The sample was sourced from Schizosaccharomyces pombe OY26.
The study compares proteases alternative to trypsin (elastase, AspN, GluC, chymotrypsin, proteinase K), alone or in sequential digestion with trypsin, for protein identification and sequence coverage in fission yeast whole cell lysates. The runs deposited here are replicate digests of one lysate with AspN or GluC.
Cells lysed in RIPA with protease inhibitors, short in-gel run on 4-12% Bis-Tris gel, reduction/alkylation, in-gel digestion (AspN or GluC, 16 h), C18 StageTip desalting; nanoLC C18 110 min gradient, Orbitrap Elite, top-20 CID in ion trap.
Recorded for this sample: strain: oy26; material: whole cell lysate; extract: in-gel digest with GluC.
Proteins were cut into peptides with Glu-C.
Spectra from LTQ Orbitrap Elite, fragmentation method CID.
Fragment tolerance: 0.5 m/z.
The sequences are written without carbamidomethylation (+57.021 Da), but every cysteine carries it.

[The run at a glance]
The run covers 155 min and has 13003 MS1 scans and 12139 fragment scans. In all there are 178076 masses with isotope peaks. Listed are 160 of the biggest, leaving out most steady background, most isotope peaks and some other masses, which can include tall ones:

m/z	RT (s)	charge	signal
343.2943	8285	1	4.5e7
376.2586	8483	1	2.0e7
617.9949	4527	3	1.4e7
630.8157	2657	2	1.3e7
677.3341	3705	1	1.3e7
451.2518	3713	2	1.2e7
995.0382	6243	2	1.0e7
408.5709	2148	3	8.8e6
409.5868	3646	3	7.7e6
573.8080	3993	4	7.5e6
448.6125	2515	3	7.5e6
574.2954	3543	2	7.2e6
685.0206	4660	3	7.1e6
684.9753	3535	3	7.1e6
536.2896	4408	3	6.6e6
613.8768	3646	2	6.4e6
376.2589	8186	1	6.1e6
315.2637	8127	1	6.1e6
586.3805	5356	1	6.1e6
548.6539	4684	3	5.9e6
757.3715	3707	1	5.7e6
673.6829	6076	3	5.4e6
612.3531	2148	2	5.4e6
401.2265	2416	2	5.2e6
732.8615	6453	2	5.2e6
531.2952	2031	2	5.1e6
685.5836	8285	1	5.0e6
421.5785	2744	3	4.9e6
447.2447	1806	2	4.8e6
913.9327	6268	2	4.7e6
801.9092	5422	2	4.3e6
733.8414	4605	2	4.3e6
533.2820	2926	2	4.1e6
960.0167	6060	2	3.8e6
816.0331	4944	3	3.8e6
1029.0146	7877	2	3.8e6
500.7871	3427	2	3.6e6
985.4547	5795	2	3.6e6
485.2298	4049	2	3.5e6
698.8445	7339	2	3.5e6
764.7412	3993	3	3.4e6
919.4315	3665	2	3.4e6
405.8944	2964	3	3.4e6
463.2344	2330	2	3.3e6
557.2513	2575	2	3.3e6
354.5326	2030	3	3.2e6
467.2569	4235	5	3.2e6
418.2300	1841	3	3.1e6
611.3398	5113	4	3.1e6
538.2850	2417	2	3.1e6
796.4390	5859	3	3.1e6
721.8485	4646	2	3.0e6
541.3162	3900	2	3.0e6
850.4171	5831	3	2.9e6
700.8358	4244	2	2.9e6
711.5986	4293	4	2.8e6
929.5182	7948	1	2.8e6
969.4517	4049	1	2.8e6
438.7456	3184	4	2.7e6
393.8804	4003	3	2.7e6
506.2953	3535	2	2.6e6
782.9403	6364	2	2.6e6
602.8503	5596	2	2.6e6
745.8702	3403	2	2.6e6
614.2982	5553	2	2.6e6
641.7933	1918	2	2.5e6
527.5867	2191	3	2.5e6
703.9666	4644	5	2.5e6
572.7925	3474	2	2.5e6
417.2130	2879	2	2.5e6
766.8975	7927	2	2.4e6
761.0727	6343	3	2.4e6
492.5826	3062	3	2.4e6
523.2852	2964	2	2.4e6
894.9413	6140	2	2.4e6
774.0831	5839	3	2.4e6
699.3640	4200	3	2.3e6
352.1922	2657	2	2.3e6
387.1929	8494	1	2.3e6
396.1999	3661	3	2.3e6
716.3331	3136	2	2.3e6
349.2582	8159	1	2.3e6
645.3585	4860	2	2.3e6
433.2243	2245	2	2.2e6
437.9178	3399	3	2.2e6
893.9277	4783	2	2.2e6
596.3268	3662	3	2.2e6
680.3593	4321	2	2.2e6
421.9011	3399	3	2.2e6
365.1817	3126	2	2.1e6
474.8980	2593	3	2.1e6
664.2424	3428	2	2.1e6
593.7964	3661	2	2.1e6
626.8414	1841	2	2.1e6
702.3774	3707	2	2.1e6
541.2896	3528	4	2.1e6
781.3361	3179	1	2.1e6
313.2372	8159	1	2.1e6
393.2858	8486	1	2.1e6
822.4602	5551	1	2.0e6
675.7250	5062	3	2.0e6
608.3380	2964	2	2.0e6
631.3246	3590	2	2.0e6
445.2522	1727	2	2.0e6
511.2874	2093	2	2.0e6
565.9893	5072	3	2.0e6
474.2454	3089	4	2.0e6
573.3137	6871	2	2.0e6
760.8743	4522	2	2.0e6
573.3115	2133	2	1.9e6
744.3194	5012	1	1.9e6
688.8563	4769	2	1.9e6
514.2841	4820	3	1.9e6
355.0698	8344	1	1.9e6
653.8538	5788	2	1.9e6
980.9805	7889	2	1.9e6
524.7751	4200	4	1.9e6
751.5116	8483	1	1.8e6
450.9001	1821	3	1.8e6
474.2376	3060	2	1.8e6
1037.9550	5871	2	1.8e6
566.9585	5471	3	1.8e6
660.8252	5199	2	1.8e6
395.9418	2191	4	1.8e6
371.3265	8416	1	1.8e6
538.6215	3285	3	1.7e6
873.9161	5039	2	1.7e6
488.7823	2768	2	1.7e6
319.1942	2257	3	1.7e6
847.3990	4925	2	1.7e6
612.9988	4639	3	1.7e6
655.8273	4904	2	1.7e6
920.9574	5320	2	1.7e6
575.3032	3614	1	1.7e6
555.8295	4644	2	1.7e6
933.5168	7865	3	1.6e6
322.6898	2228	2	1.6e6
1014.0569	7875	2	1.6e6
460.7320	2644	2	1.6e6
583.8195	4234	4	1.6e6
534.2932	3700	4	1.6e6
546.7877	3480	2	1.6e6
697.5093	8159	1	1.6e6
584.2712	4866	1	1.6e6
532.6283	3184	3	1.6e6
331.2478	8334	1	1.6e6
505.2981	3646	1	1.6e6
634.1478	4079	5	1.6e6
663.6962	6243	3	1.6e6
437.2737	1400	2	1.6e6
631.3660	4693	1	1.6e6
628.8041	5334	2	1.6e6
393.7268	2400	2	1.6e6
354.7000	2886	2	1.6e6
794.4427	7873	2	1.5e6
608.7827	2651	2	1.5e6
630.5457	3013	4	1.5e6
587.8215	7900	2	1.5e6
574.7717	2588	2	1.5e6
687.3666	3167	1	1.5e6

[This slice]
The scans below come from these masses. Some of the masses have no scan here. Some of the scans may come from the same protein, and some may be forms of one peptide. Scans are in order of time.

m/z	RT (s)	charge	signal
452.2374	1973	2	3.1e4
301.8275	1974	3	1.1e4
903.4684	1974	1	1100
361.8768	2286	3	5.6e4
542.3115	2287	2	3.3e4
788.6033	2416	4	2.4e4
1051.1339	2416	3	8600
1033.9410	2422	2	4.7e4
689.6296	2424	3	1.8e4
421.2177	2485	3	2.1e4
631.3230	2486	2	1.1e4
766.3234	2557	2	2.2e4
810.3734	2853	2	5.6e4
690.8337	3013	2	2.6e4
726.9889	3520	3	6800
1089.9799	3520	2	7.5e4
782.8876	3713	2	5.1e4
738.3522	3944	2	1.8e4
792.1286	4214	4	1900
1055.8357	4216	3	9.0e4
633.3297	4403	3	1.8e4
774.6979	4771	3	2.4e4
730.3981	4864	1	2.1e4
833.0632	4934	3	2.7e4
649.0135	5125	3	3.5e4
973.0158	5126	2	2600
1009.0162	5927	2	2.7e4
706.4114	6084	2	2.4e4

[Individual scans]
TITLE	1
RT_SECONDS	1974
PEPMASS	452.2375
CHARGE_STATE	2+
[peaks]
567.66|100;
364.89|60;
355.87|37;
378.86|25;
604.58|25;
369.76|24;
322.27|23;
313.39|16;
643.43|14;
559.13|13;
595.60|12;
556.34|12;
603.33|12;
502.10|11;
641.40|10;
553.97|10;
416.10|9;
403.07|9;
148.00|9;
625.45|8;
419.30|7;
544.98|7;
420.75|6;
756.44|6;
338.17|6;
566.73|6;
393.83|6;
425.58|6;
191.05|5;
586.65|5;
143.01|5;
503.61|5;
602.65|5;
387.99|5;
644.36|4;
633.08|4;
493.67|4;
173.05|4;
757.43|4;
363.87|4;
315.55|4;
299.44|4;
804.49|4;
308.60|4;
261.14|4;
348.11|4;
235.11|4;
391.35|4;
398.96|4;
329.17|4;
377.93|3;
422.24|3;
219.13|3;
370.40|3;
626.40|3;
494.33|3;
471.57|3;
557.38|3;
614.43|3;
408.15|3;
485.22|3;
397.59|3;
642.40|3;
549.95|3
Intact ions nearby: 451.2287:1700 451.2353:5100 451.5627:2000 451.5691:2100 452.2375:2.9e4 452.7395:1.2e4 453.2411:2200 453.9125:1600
Ion assignments:
b6(2+)	378.86
b5(2+)	322.27
b5	643.43
b4	556.34
y5	641.40
y6(2+)	403.07
y1	148.00
b5-H2O	625.45
b3	419.30
b6	756.44
b5 isotope	644.36
y6	804.49
y2	261.14
a2	235.11
a3	391.35
b4 isotope	557.38
y4	485.22
y5 isotope	642.40
Proposed sequence: VYRHSIE, confident, 98%
From: Uncharacterized protein C63.14 (SPCC63.14, Q9Y7U0)

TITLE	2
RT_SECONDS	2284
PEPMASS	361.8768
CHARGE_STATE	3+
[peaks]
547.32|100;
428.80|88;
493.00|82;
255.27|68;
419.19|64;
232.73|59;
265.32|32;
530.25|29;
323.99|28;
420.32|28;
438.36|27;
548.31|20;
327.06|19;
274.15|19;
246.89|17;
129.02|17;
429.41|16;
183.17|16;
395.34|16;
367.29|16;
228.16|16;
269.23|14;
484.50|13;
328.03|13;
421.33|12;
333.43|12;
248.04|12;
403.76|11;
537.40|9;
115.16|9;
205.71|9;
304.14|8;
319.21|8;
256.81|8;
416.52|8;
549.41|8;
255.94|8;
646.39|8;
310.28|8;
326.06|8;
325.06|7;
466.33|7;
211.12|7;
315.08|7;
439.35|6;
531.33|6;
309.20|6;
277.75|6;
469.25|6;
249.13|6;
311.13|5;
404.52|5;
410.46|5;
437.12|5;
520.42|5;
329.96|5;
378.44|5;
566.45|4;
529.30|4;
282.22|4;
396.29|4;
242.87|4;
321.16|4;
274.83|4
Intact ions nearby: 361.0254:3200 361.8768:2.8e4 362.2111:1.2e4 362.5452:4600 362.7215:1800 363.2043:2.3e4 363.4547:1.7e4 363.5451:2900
Ion assignments:
y4	547.32
y7(2+)	428.80
y8(2+)	493.00
y3	419.19
y4-H2O(2+)	265.32
y5(2+)	323.99
b4	438.36
y4 isotope	548.31
y4(2+)	274.15
b2	228.16
b5(2+)	269.23
b6(2+)	333.43
b5	537.40
y2	304.14
y5	646.39
b4 isotope	439.35
Proposed sequence: VKPIVQDRE, confident, 99%
From: Probable pyruvate dehydrogenase protein X component, mitochondrial (SPCC1259.09c, O94709)

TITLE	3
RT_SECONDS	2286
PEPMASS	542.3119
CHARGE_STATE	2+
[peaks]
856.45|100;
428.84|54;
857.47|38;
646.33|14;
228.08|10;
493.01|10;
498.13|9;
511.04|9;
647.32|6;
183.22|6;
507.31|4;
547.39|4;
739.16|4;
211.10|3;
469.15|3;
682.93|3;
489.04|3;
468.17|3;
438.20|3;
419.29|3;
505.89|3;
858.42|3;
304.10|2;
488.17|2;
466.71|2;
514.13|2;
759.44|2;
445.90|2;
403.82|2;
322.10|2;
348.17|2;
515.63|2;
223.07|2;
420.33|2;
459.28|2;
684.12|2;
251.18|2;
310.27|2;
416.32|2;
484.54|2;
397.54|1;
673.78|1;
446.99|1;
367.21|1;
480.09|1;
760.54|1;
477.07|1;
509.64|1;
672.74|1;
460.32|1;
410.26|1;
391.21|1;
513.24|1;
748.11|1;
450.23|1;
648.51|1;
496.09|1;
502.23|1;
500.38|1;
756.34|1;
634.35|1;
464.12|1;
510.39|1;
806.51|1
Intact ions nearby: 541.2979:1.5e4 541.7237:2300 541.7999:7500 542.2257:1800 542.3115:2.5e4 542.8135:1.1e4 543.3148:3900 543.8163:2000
Same neutral mass as scan 2, in a different charge state and at about the same time. The peaks in common include scan 2's b2, b4, y2, y3, y4, y5, y7(2+) and y8(2+).
Ion assignments:
y7	856.45
y7(2+)	428.84
y7 isotope	857.47
y5	646.33
b2	228.08
y8(2+)	493.01
y4	547.39
b2-NH3	211.10
b4	438.20
y3	419.29
y2	304.10
y6	759.44
Proposed sequence: VKPIVQDRE, confident, 99%
From: Probable pyruvate dehydrogenase protein X component, mitochondrial (SPCC1259.09c, O94709)

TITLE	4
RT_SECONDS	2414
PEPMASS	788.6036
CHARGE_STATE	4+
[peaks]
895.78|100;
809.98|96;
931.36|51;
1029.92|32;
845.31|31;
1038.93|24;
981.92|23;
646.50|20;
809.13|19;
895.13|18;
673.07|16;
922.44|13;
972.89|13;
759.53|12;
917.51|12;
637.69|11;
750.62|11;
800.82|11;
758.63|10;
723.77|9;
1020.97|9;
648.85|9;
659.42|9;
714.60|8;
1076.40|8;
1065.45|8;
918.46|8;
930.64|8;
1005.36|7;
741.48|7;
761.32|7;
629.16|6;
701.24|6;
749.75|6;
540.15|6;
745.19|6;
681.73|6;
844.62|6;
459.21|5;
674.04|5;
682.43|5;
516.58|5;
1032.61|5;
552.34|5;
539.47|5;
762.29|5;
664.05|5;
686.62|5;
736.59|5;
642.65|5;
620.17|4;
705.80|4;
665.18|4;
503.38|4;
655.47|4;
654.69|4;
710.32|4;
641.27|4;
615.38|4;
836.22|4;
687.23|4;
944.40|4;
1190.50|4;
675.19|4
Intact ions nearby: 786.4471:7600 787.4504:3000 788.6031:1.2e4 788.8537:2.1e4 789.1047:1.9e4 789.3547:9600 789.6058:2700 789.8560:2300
Ion assignments:
y17(2+)	895.78
y18(2+)	931.36
y16(2+)	845.31
y20(2+)	1038.93
y19(2+)	981.92
y5 or b13(2+)	646.50
y8	917.51
b11	1076.40
y8 isotope	918.46
b10	1005.36
y6	761.32
y9	1032.61
b12	1190.50
Proposed sequence: SAKGSSDENEANTATAPSSNEAN(deam)GVDKKQNE, probable, 90%
From: Single-stranded TG1-3 DNA-binding protein (tcg1, Q9HEQ9)

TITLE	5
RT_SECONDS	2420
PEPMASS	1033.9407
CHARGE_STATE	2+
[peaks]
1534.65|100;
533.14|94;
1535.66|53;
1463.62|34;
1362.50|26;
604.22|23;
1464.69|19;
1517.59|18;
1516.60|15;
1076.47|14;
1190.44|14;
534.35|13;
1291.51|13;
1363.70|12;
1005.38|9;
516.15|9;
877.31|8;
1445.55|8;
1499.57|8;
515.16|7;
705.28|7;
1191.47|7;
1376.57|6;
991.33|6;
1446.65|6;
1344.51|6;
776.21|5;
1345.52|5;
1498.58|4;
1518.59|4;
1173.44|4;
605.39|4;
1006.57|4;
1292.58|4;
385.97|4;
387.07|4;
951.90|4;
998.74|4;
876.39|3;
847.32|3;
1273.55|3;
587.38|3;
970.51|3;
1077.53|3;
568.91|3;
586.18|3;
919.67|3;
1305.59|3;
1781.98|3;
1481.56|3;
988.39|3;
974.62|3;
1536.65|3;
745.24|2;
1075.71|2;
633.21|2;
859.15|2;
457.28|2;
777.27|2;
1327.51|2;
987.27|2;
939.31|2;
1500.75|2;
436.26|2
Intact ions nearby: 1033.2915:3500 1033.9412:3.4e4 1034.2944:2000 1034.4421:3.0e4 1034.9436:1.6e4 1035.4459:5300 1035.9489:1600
Against scan 4, this peptide measures about 1084.52 Da lighter. Shared peaks include scan 4's b10, b11 and b12.
Ion assignments:
b16	1534.65
y5	533.14
b16 isotope	1535.66
b15	1463.62
b14	1362.50
y6	604.22
b15 isotope	1464.69
b16-NH3	1517.59
b16-H2O	1516.60
b11	1076.47
b12	1190.44
b13	1291.51
b10	1005.38
y5-NH3	516.15
y9	877.31
b15-H2O	1445.55
y5-H2O	515.16
y7	705.28
y10	991.33
b14-H2O	1344.51
y8	776.21
b16-NH3 isotope	1518.59
b10 isotope	1006.57
b13 isotope	1292.58
b9	876.39
b13-H2O	1273.55
b11 isotope	1077.53
y6-H2O	586.18
y13	1305.59
b10-NH3	988.39
b8-NH3	745.24
b7	633.21
y8 isotope	777.27
b10-H2O	987.27
y4	436.26
Proposed sequence: SAKGSSDENEANTATAPSSNE, confident, 99%
From: Single-stranded TG1-3 DNA-binding protein (tcg1, Q9HEQ9)

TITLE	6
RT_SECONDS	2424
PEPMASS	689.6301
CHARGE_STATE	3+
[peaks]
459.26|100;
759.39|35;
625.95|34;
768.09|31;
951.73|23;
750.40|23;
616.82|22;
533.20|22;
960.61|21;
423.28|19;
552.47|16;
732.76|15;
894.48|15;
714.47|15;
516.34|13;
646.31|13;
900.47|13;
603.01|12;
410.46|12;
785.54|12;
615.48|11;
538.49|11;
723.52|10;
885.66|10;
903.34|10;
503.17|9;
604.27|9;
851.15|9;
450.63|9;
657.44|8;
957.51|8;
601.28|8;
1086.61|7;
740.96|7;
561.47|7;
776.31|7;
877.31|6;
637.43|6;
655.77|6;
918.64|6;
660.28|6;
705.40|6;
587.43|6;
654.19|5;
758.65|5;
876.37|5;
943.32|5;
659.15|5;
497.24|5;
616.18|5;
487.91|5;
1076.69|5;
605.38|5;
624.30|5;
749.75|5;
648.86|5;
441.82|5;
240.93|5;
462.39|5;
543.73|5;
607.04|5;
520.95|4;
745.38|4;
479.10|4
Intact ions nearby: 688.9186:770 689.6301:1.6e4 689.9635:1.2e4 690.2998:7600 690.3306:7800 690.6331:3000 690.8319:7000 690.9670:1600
The same neutral mass as scan 5, at another charge and at about the same time. Shared peaks include that scan's b9, y5, y6, y7, y8 and y9.
Ion assignments:
b16(2+)	768.09
y5	533.20
b20(2+)	960.61
b15(2+)	732.76
b19-H2O(2+)	894.48
b13(2+)	646.31
b15-H2O(2+)	723.52
b19(2+)	903.34
b10(2+)	503.17
y6	604.27
b18-H2O(2+)	851.15
y8	776.31
y9	877.31
y7	705.40
b9	876.37
b7-NH3	616.18
b8-NH3	745.38
Proposed sequence: SAKGSSDENEANTATAPSSNE, confident, 99%
From: Single-stranded TG1-3 DNA-binding protein (tcg1, Q9HEQ9)

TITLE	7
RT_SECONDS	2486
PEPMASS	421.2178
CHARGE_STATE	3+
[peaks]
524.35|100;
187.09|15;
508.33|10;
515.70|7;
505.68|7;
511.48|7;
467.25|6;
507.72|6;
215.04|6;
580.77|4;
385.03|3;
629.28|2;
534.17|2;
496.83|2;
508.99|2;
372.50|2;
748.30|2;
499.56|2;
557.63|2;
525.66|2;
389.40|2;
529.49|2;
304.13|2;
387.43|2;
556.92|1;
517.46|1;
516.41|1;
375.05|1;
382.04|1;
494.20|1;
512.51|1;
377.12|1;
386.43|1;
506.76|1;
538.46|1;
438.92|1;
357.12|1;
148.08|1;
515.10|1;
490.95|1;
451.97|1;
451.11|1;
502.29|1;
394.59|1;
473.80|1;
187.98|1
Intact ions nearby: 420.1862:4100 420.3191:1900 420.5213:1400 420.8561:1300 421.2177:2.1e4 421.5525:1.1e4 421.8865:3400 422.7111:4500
Ion assignments:
y9(2+)	524.35
a2	187.09
y8(2+)	467.25
b2	215.04
y10(2+)	580.77
y5-H2O	629.28
y4	534.17
Proposed sequence: TLNGKTLDDRE, confident, 99%
From: Single-stranded TG1-3 DNA-binding protein (tcg1, Q9HEQ9)

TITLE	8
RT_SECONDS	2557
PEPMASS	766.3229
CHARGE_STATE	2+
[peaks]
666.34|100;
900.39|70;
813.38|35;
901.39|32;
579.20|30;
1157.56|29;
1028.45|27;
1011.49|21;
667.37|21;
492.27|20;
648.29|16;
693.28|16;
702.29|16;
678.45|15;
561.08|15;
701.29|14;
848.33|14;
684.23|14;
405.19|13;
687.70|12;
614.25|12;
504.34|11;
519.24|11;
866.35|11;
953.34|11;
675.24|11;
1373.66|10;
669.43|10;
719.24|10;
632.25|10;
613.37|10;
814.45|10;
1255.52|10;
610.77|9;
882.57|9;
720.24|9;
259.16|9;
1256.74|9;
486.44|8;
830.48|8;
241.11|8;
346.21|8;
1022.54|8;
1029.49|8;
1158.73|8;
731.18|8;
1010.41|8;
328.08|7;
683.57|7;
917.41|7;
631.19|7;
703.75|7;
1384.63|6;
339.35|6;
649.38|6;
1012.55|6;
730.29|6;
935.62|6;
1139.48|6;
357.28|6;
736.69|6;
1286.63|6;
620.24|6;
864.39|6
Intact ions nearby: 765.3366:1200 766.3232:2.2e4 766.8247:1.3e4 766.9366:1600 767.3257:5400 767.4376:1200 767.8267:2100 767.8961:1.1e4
Ion assignments:
y6	666.34
y8	900.39
y7	813.38
y8 isotope	901.39
y5	579.20
y10	1157.56
y9	1028.45
y9-NH3	1011.49
y6 isotope	667.37
y4	492.27
y6-H2O	648.29
b7-NH3	702.29
y12-H2O(2+)	678.45
b7-H2O	701.29
b8-H2O	848.33
y3	405.19
b6-H2O	614.25
b5	504.34
b8	866.35
b9	953.34
y12	1373.66
b7	719.24
b6	632.25
y7 isotope	814.45
b12	1255.52
y2-H2O	259.16
b10-H2O	1022.54
y9 isotope	1029.49
y10 isotope	1158.73
y9-H2O	1010.41
b13	1384.63
y6-H2O isotope	649.38
y9-NH3 isotope	1012.55
y10-H2O	1139.48
b4-H2O	357.28
y11	1286.63
Proposed sequence: ASSEEQSFSSSKEE, confident, 99%
From: Probable pyruvate dehydrogenase protein X component, mitochondrial (SPCC1259.09c, O94709)

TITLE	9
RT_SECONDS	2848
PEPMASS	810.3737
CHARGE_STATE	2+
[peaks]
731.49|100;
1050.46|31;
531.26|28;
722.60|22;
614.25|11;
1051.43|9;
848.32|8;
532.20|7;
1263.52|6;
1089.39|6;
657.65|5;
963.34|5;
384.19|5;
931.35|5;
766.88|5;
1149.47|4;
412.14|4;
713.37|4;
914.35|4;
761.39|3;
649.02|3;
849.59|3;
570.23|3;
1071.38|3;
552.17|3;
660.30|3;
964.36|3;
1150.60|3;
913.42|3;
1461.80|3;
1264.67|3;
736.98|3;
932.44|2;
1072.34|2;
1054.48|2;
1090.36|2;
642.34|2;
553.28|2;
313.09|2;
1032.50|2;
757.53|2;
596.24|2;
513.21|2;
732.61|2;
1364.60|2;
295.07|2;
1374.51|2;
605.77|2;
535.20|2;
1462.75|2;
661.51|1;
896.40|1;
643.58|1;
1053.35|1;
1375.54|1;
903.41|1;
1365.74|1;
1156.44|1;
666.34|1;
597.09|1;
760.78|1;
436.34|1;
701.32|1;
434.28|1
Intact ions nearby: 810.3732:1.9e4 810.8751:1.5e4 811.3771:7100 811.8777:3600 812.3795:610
Ion assignments:
y14(2+)	731.49
y10	1050.46
y5	531.26
y14-H2O(2+)	722.60
y10 isotope	1051.43
y8	848.32
y5 isotope	532.20
y12	1263.52
b11	1089.39
y9	963.34
y15(2+)	766.88
y11	1149.47
y7	761.39
b6	570.23
b11-H2O	1071.38
b6-H2O	552.17
y6	660.30
y9 isotope	964.36
y11 isotope	1150.60
y12 isotope	1264.67
b11 isotope	1090.36
y6-H2O	642.34
y10-H2O	1032.50
y5-H2O	513.21
Proposed sequence: SAPTNVSDSTEPKASE, confident, 99%
From: Single-stranded TG1-3 DNA-binding protein (tcg1, Q9HEQ9)

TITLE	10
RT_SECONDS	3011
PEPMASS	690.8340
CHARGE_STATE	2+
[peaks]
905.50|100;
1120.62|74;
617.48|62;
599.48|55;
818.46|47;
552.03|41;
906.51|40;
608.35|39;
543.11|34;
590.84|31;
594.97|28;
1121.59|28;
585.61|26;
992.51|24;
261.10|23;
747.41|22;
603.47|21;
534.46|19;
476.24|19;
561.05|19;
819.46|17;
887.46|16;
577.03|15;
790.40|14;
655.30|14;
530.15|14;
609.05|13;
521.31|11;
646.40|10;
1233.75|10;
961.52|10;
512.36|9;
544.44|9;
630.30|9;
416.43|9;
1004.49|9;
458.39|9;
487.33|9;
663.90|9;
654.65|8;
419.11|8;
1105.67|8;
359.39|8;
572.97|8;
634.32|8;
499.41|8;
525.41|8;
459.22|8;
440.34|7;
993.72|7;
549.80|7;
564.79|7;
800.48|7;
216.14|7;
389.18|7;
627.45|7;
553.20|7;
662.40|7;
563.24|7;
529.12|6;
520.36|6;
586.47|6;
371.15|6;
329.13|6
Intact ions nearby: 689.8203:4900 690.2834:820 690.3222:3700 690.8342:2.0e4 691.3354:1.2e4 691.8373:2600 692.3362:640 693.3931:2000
Ion assignments:
y8	905.50
b11	1120.62
b12(2+)	617.48
b8	818.46
y8 isotope	906.51
y11-H2O(2+)	594.97
b11 isotope	1121.59
b10	992.51
y2	261.10
b7	747.41
y4 or b5	476.24
b11(2+)	561.05
b8 isotope	819.46
b9-H2O or y8-H2O	887.46
y7	790.40
b12	1233.75
y10-H2O(2+)	544.44
y9	1004.49
b5-H2O or y4-H2O	458.39
y10	1105.67
y6	634.32
b8-H2O	800.48
y3	389.18
y5	563.24
y3-H2O	371.15
Proposed sequence: SSTTVDRASSQLE, confident, 99%
From: COPII coat assembly protein sec16 (sec16, O14029)

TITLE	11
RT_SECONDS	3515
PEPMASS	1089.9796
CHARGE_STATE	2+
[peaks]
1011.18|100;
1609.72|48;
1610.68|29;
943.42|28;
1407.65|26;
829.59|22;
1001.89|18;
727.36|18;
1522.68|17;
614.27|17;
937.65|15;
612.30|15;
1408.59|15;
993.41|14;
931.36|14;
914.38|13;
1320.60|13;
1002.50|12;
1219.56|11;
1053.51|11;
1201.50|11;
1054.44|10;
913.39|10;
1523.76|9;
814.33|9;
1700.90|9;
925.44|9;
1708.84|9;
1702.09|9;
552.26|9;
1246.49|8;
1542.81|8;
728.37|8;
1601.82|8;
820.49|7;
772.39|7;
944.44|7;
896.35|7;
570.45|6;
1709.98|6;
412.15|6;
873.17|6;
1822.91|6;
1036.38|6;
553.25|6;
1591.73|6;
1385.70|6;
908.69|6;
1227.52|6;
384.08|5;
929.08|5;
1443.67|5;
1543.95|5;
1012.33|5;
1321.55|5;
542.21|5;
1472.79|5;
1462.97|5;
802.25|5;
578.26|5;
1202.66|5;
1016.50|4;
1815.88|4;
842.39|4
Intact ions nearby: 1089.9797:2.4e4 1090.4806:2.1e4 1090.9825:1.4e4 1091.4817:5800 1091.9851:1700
Against scan 9, this peptide measures about 559.21 Da heavier. Recurring here: that scan's b6. Moved by the same mass: scan 9's y6 to 1219.56 (y11 here), y7 to 1320.60 (y12 here), y8 to 1407.65 (y13 here), y9 to 1522.68 (y14 here), y10 to 1609.72 (y15 here).
Ion assignments:
y19(2+)	1011.18
y15	1609.72
y15 isotope	1610.68
b10-NH3	943.42
y13	1407.65
y14	1522.68
y13 isotope	1408.59
y9	993.41
y12	1320.60
y11	1219.56
y11-H2O	1201.50
y14 isotope	1523.76
b17	1700.90
y16	1708.84
b17 isotope	1702.09
b6-H2O	552.26
b16	1601.82
b8	772.39
b10-NH3 isotope	944.44
b6	570.45
y16 isotope	1709.98
y17	1822.91
y15-H2O	1591.73
b14	1385.70
y12 isotope	1321.55
a6	542.21
b15	1472.79
y5	578.26
y11-H2O isotope	1202.66
b20(2+)	1016.50
b18	1815.88
b9-NH3	842.39
Proposed sequence: SAPTNVSDSTEPKASEVDSEE, confident, 99%
From: Single-stranded TG1-3 DNA-binding protein (tcg1, Q9HEQ9)

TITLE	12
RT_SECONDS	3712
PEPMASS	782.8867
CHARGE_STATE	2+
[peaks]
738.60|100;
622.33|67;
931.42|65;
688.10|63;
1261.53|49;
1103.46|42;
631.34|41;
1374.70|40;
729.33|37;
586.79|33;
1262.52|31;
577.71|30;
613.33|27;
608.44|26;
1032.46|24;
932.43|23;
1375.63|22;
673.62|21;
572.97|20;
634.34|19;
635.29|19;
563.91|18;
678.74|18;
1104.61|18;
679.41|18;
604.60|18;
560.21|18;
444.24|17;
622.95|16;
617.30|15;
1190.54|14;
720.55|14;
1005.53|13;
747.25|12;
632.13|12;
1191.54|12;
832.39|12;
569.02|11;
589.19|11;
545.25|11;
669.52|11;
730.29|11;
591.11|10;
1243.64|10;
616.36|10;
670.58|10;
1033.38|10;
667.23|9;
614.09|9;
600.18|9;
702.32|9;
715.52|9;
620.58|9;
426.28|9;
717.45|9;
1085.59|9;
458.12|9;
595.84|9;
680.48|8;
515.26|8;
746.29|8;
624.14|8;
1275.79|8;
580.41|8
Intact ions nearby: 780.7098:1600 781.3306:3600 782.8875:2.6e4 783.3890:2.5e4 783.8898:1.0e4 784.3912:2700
Ion assignments:
b15(2+)	738.60
b9	931.42
b14(2+) or b6	688.10
b13	1261.53
b11	1103.46
b13(2+)	631.34
b14	1374.70
b13 isotope	1262.52
b10	1032.46
b9 isotope	932.43
b14 isotope	1375.63
y7	634.34
b11 isotope	1104.61
b5	560.21
y5-H2O	444.24
b12	1190.54
y11	1005.53
a7	747.25
b12 isotope	1191.54
b8	832.39
b13-H2O	1243.64
b10 isotope	1033.38
y6-H2O	515.26
Proposed sequence: VDSEEKSGVTASAITA, confident, 99%
From: Single-stranded TG1-3 DNA-binding protein (tcg1, Q9HEQ9)

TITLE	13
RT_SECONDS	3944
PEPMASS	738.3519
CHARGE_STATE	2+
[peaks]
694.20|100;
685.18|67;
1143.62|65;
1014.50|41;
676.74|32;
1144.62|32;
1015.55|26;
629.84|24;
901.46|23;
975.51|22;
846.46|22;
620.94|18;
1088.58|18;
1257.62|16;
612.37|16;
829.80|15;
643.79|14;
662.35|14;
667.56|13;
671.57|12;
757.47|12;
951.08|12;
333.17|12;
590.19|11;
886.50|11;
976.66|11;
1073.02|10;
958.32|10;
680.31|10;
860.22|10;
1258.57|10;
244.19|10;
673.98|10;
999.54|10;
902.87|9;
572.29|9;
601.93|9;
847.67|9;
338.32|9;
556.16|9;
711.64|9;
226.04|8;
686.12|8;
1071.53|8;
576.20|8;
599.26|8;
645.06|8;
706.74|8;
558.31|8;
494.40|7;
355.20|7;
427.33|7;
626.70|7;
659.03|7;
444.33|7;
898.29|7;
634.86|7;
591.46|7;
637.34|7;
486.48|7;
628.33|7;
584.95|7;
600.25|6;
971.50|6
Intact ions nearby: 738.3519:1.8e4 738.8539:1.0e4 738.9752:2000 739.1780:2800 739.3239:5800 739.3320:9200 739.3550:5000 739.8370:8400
Ion assignments:
b12(2+) or y12-H2O(2+)	694.20
b10	1143.62
b9	1014.50
b10 isotope	1144.62
b9 isotope	1015.55
b8	901.46
y8	975.51
y7	846.46
y9	1088.58
b11	1257.62
b6-H2O	612.37
y3	333.17
y8 isotope	976.66
b11 isotope	1258.57
b10(2+)	572.29
y9-NH3	1071.53
y5-NH3	558.31
y4-H2O	444.33
Proposed sequence: ATSQLEDRIENEA, confident, 99%
From: Chromatin structure-remodeling complex subunit snf21 (snf21, Q9UTN6)

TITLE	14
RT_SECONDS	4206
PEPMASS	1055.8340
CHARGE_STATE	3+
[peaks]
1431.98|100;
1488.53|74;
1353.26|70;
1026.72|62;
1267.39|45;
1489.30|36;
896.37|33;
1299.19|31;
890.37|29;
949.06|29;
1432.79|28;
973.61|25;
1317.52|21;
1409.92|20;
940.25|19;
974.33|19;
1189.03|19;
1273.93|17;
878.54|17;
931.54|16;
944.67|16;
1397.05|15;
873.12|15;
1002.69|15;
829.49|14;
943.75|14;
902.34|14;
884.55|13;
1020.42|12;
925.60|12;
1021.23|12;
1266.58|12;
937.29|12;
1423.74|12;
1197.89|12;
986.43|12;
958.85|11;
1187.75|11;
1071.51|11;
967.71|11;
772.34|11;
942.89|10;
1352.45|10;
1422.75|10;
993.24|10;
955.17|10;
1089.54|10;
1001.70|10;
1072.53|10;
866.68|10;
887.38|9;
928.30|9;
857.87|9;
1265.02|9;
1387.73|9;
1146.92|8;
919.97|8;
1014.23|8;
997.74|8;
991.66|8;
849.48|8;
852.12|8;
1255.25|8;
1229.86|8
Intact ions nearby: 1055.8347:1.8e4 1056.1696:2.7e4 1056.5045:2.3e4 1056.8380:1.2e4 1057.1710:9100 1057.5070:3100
Ion assignments:
b29(2+)	1431.98
b30(2+)	1488.53
b25(2+)	1266.58
y24(2+)	1197.89
b11-H2O	1071.51
b8	772.34
b11	1089.54
y25(2+)	1255.25
Proposed sequence: SAPTNVSDSTEPKASEVDSEEKSGVTASAITA, probable, 90%
From: Single-stranded TG1-3 DNA-binding protein (tcg1, Q9HEQ9)

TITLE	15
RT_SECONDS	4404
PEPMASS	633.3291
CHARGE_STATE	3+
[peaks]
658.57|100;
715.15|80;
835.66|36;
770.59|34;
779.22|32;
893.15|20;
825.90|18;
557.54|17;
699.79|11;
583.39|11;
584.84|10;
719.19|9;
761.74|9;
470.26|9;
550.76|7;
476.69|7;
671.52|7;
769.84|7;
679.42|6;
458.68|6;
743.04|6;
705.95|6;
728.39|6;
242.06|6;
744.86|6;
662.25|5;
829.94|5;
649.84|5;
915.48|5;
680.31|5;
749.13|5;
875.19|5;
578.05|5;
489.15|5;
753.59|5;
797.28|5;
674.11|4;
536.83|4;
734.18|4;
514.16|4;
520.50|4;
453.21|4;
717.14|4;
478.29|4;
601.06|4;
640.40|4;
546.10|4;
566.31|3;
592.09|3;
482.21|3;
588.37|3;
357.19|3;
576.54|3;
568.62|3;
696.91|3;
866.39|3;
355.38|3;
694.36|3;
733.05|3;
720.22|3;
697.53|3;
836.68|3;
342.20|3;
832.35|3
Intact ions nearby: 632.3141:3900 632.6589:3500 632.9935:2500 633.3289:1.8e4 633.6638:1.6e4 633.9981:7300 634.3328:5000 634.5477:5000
Ion assignments:
y12(2+)	658.57
y13(2+)	715.15
y15(2+)	835.66
y14(2+)	779.22
y16(2+)	893.15
y15(3+) or y10-H2O(2+)	557.54
b5	583.39
b4	470.26
y8	915.48
b3	342.20
Proposed sequence: IDIQLPSSEPKEGVKEE, confident, 99%
From: COPII coat assembly protein sec16 (sec16, O14029)

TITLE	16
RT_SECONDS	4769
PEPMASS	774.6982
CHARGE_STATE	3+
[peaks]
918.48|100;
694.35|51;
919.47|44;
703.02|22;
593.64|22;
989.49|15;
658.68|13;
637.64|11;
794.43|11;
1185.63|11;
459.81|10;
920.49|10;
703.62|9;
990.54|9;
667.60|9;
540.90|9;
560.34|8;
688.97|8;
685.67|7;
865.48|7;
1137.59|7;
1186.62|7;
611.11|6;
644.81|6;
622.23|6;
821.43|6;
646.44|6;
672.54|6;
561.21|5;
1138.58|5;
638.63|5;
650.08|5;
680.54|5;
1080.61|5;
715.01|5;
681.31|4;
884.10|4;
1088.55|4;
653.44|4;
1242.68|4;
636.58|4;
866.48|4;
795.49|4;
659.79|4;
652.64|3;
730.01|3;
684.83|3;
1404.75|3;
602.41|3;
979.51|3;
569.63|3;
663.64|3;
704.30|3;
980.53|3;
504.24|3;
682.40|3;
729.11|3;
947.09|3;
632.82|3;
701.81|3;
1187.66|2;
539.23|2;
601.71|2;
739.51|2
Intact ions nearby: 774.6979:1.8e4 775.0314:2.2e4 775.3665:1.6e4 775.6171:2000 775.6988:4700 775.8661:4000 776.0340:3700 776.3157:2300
Ion assignments:
y7	918.48
y7 isotope	919.47
b15(2+)	703.02
y10(2+)	593.64
y8	989.49
b14-H2O(2+) or b14-NH3(2+)	658.68
b8	794.43
y10	1185.63
y7(2+)	459.81
y8 isotope	990.54
b14(2+)	667.60
b11(2+)	540.90
b12-H2O(2+)	560.34
b9	865.48
b12	1137.59
y10 isotope	1186.62
y12(2+)	672.54
b12 isotope	1138.58
b11	1080.61
y9	1088.55
y11	1242.68
b9 isotope	866.48
b8 isotope	795.49
b15	1404.75
b10	979.51
Proposed sequence: SAHADQAIANTGPVAPPYFEHE, confident, 99%
From: Uncharacterized protein C63.14 (SPCC63.14, Q9Y7U0)

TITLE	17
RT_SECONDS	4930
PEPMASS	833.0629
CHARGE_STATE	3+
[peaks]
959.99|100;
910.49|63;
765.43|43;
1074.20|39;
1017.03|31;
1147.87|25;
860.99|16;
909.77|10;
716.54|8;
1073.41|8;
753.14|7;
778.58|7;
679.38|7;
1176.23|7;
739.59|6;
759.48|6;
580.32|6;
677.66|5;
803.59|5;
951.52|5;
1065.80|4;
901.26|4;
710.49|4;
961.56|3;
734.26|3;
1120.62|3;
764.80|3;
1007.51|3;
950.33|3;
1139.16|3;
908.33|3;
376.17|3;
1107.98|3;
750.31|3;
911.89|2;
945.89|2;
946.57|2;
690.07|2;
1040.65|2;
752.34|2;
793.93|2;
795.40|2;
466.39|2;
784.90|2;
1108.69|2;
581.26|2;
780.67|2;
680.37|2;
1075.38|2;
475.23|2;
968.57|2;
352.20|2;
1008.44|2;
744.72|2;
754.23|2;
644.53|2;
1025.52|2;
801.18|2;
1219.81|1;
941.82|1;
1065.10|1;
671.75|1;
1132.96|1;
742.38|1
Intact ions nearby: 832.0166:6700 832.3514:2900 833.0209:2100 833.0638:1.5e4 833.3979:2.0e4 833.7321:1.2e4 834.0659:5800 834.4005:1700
Ion assignments:
b20(3+) or a7	765.43
b16(2+) or y16(2+)	909.77
y7	778.58
y5	580.32
b10	1120.62
b9	1007.51
b8	908.33
y14(2+)	795.40
y4	466.39
y5 isotope	581.26
b9 isotope	1008.44
Proposed sequence: YTHGYGNDVLVQRTDVVNNFGE, probable, 90%
From: Uncharacterized protein C63.14 (SPCC63.14, Q9Y7U0)

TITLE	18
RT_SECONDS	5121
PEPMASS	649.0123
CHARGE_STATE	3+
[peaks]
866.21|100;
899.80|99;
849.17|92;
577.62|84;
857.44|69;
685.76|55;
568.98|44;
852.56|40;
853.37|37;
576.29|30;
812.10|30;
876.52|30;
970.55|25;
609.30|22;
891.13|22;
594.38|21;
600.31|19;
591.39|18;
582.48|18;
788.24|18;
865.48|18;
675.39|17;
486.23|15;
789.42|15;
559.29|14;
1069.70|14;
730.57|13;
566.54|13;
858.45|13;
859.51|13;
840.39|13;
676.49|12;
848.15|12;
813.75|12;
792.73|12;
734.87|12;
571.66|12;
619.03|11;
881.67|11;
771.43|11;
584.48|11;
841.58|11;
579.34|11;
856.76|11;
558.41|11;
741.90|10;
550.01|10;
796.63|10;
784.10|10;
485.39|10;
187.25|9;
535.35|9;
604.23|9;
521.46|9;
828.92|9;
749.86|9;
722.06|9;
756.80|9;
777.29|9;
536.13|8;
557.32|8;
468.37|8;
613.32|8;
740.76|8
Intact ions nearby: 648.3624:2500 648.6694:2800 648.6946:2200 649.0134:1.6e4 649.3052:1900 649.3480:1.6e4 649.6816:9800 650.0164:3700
Ion assignments:
y16(2+)	866.21
b17(2+)	899.80
b16(2+)	849.17
y16(3+)	577.62
b8	857.44
b13(2+)	685.76
y5	576.29
y8	876.52
b9	970.55
y6	675.39
b5	486.23
y7	789.42
y5-NH3	559.29
b10	1069.70
y13(2+)	730.57
b15(2+)	813.75
b10(2+)	535.35
b14(2+)	749.86
Proposed sequence: TLGDVKDQLVSNVQKATE, confident, 99%
From: DNA-directed RNA polymerase I subunit rpa49 (rpa49, O14086)

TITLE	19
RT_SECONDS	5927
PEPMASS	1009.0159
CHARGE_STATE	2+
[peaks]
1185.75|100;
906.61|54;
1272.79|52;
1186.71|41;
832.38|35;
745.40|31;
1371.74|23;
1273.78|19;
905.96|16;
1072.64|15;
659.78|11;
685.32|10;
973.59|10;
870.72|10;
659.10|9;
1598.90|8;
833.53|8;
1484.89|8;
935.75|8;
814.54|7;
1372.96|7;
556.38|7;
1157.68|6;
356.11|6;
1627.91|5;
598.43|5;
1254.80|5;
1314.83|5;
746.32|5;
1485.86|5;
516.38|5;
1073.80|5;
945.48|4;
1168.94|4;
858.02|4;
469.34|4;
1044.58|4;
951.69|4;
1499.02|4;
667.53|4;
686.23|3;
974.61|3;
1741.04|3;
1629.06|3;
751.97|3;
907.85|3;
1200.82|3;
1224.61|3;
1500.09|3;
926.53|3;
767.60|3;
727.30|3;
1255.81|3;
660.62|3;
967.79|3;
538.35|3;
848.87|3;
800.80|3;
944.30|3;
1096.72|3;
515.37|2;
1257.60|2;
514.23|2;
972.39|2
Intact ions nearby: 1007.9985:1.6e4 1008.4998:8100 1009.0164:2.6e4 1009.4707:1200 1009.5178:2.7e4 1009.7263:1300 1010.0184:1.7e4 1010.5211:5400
Ion assignments:
b12	1185.75
b13	1272.79
b12 isotope	1186.71
y7	832.38
y6	745.40
y13	1371.74
b13 isotope	1273.78
b11	1072.64
b7-H2O or b14(2+)	685.32
b10	973.59
y15	1598.90
y7 isotope	833.53
y14	1484.89
b16	1627.91
b13-H2O	1254.80
y12	1314.83
y6 isotope	746.32
y14 isotope	1485.86
b5-NH3	516.38
b11 isotope	1073.80
y8	945.48
y9	1044.58
b15	1499.02
b10 isotope	974.61
b17	1741.04
b16 isotope	1629.06
y10	1200.82
b15 isotope	1500.09
y6-H2O	727.30
b5-H2O	515.37
Proposed sequence: AYAINIGGGRVISPEELEE, confident, 99%
From: Uncharacterized protein C63.14 (SPCC63.14, Q9Y7U0)

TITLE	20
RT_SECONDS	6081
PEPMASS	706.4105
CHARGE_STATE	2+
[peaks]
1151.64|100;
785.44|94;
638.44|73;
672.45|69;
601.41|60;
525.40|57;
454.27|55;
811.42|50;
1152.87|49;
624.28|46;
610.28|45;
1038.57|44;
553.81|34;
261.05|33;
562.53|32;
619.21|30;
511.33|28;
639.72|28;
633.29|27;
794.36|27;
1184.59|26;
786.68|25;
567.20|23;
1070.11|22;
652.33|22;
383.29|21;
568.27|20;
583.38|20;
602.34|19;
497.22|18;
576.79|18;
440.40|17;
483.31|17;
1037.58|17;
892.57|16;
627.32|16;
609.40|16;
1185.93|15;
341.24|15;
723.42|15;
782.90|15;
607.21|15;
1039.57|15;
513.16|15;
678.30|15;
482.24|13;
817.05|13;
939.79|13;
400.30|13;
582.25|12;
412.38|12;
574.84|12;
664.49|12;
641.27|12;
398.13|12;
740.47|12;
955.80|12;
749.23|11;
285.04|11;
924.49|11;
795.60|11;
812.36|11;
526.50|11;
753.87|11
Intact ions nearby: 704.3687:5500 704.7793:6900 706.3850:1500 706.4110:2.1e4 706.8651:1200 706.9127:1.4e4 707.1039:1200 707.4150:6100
Ion assignments:
b11	1151.64
y7	785.44
y6	672.45
y5	601.41
b8	811.42
b6-NH3	610.28
b10	1038.57
y2	261.05
b8-NH3	794.36
y11	1184.59
y5-H2O	583.38
y5 isotope	602.34
b5-NH3	497.22
b6	627.32
b7-NH3	723.42
b10 isotope	1039.57
b7	740.47
b8 isotope	812.36
Proposed sequence: VQDNGILAKVLIE, confident, 99%
From: Probable pyruvate dehydrogenase protein X component, mitochondrial (SPCC1259.09c, O94709)

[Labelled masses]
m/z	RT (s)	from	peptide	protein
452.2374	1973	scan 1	VYRHSIE	SPCC63.14
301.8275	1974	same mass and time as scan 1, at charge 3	VYRHSIE	SPCC63.14
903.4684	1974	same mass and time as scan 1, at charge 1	VYRHSIE	SPCC63.14
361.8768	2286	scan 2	VKPIVQDRE	SPCC1259.09c
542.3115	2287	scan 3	VKPIVQDRE	SPCC1259.09c
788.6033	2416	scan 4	SAKGSSDENEANTATAPSSNEAN(deam)GVDKKQNE	tcg1
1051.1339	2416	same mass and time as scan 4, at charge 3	SAKGSSDENEANTATAPSSNEAN(deam)GVDKKQNE	tcg1
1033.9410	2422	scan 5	SAKGSSDENEANTATAPSSNE	tcg1
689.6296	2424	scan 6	SAKGSSDENEANTATAPSSNE	tcg1
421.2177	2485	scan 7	TLNGKTLDDRE	tcg1
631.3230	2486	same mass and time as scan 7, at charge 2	TLNGKTLDDRE	tcg1
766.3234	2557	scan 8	ASSEEQSFSSSKEE	SPCC1259.09c
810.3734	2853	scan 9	SAPTNVSDSTEPKASE	tcg1
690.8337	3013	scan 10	SSTTVDRASSQLE	sec16
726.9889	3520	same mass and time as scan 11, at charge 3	SAPTNVSDSTEPKASEVDSEE	tcg1
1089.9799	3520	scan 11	SAPTNVSDSTEPKASEVDSEE	tcg1
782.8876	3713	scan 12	VDSEEKSGVTASAITA	tcg1
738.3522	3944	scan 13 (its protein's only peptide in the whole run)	ATSQLEDRIENEA	snf21 (rests on one peptide)
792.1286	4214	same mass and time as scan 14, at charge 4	SAPTNVSDSTEPKASEVDSEEKSGVTASAITA	tcg1
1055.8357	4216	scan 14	SAPTNVSDSTEPKASEVDSEEKSGVTASAITA	tcg1
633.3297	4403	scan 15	IDIQLPSSEPKEGVKEE	sec16
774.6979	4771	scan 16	SAHADQAIANTGPVAPPYFEHE	SPCC63.14
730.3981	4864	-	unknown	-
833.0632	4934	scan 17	YTHGYGNDVLVQRTDVVNNFGE	SPCC63.14
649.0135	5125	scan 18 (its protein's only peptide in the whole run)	TLGDVKDQLVSNVQKATE	rpa49 (rests on one peptide)
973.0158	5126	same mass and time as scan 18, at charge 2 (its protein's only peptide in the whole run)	TLGDVKDQLVSNVQKATE	rpa49 (rests on one peptide)
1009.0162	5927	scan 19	AYAINIGGGRVISPEELEE	SPCC63.14
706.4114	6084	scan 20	VQDNGILAKVLIE	SPCC1259.09c

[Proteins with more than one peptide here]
- Scans 1, 16, 17 and 19: 4 peptides of Uncharacterized protein C63.14 (SPCC63.14, Q9Y7U0). These scans cover residues 674-692, 765-786, 826-847 and 878-884 of its 1184 residues.
- Scans 2, 3, 8 and 20: 3 peptides of Probable pyruvate dehydrogenase protein X component, mitochondrial (SPCC1259.09c, O94709). These scans cover residues 83-95 and 126-148 of its 456 residues.
- Scans 4, 5, 6, 7, 9, 11, 12 and 14: 7 peptides of Single-stranded TG1-3 DNA-binding protein (tcg1, Q9HEQ9). These scans cover residues 109-119, 158-188 and 318-349 of its 349 residues.
- Scans 10 and 15: 2 peptides of COPII coat assembly protein sec16 (sec16, O14029). These scans cover residues 74-90 and 307-319 of its 1995 residues.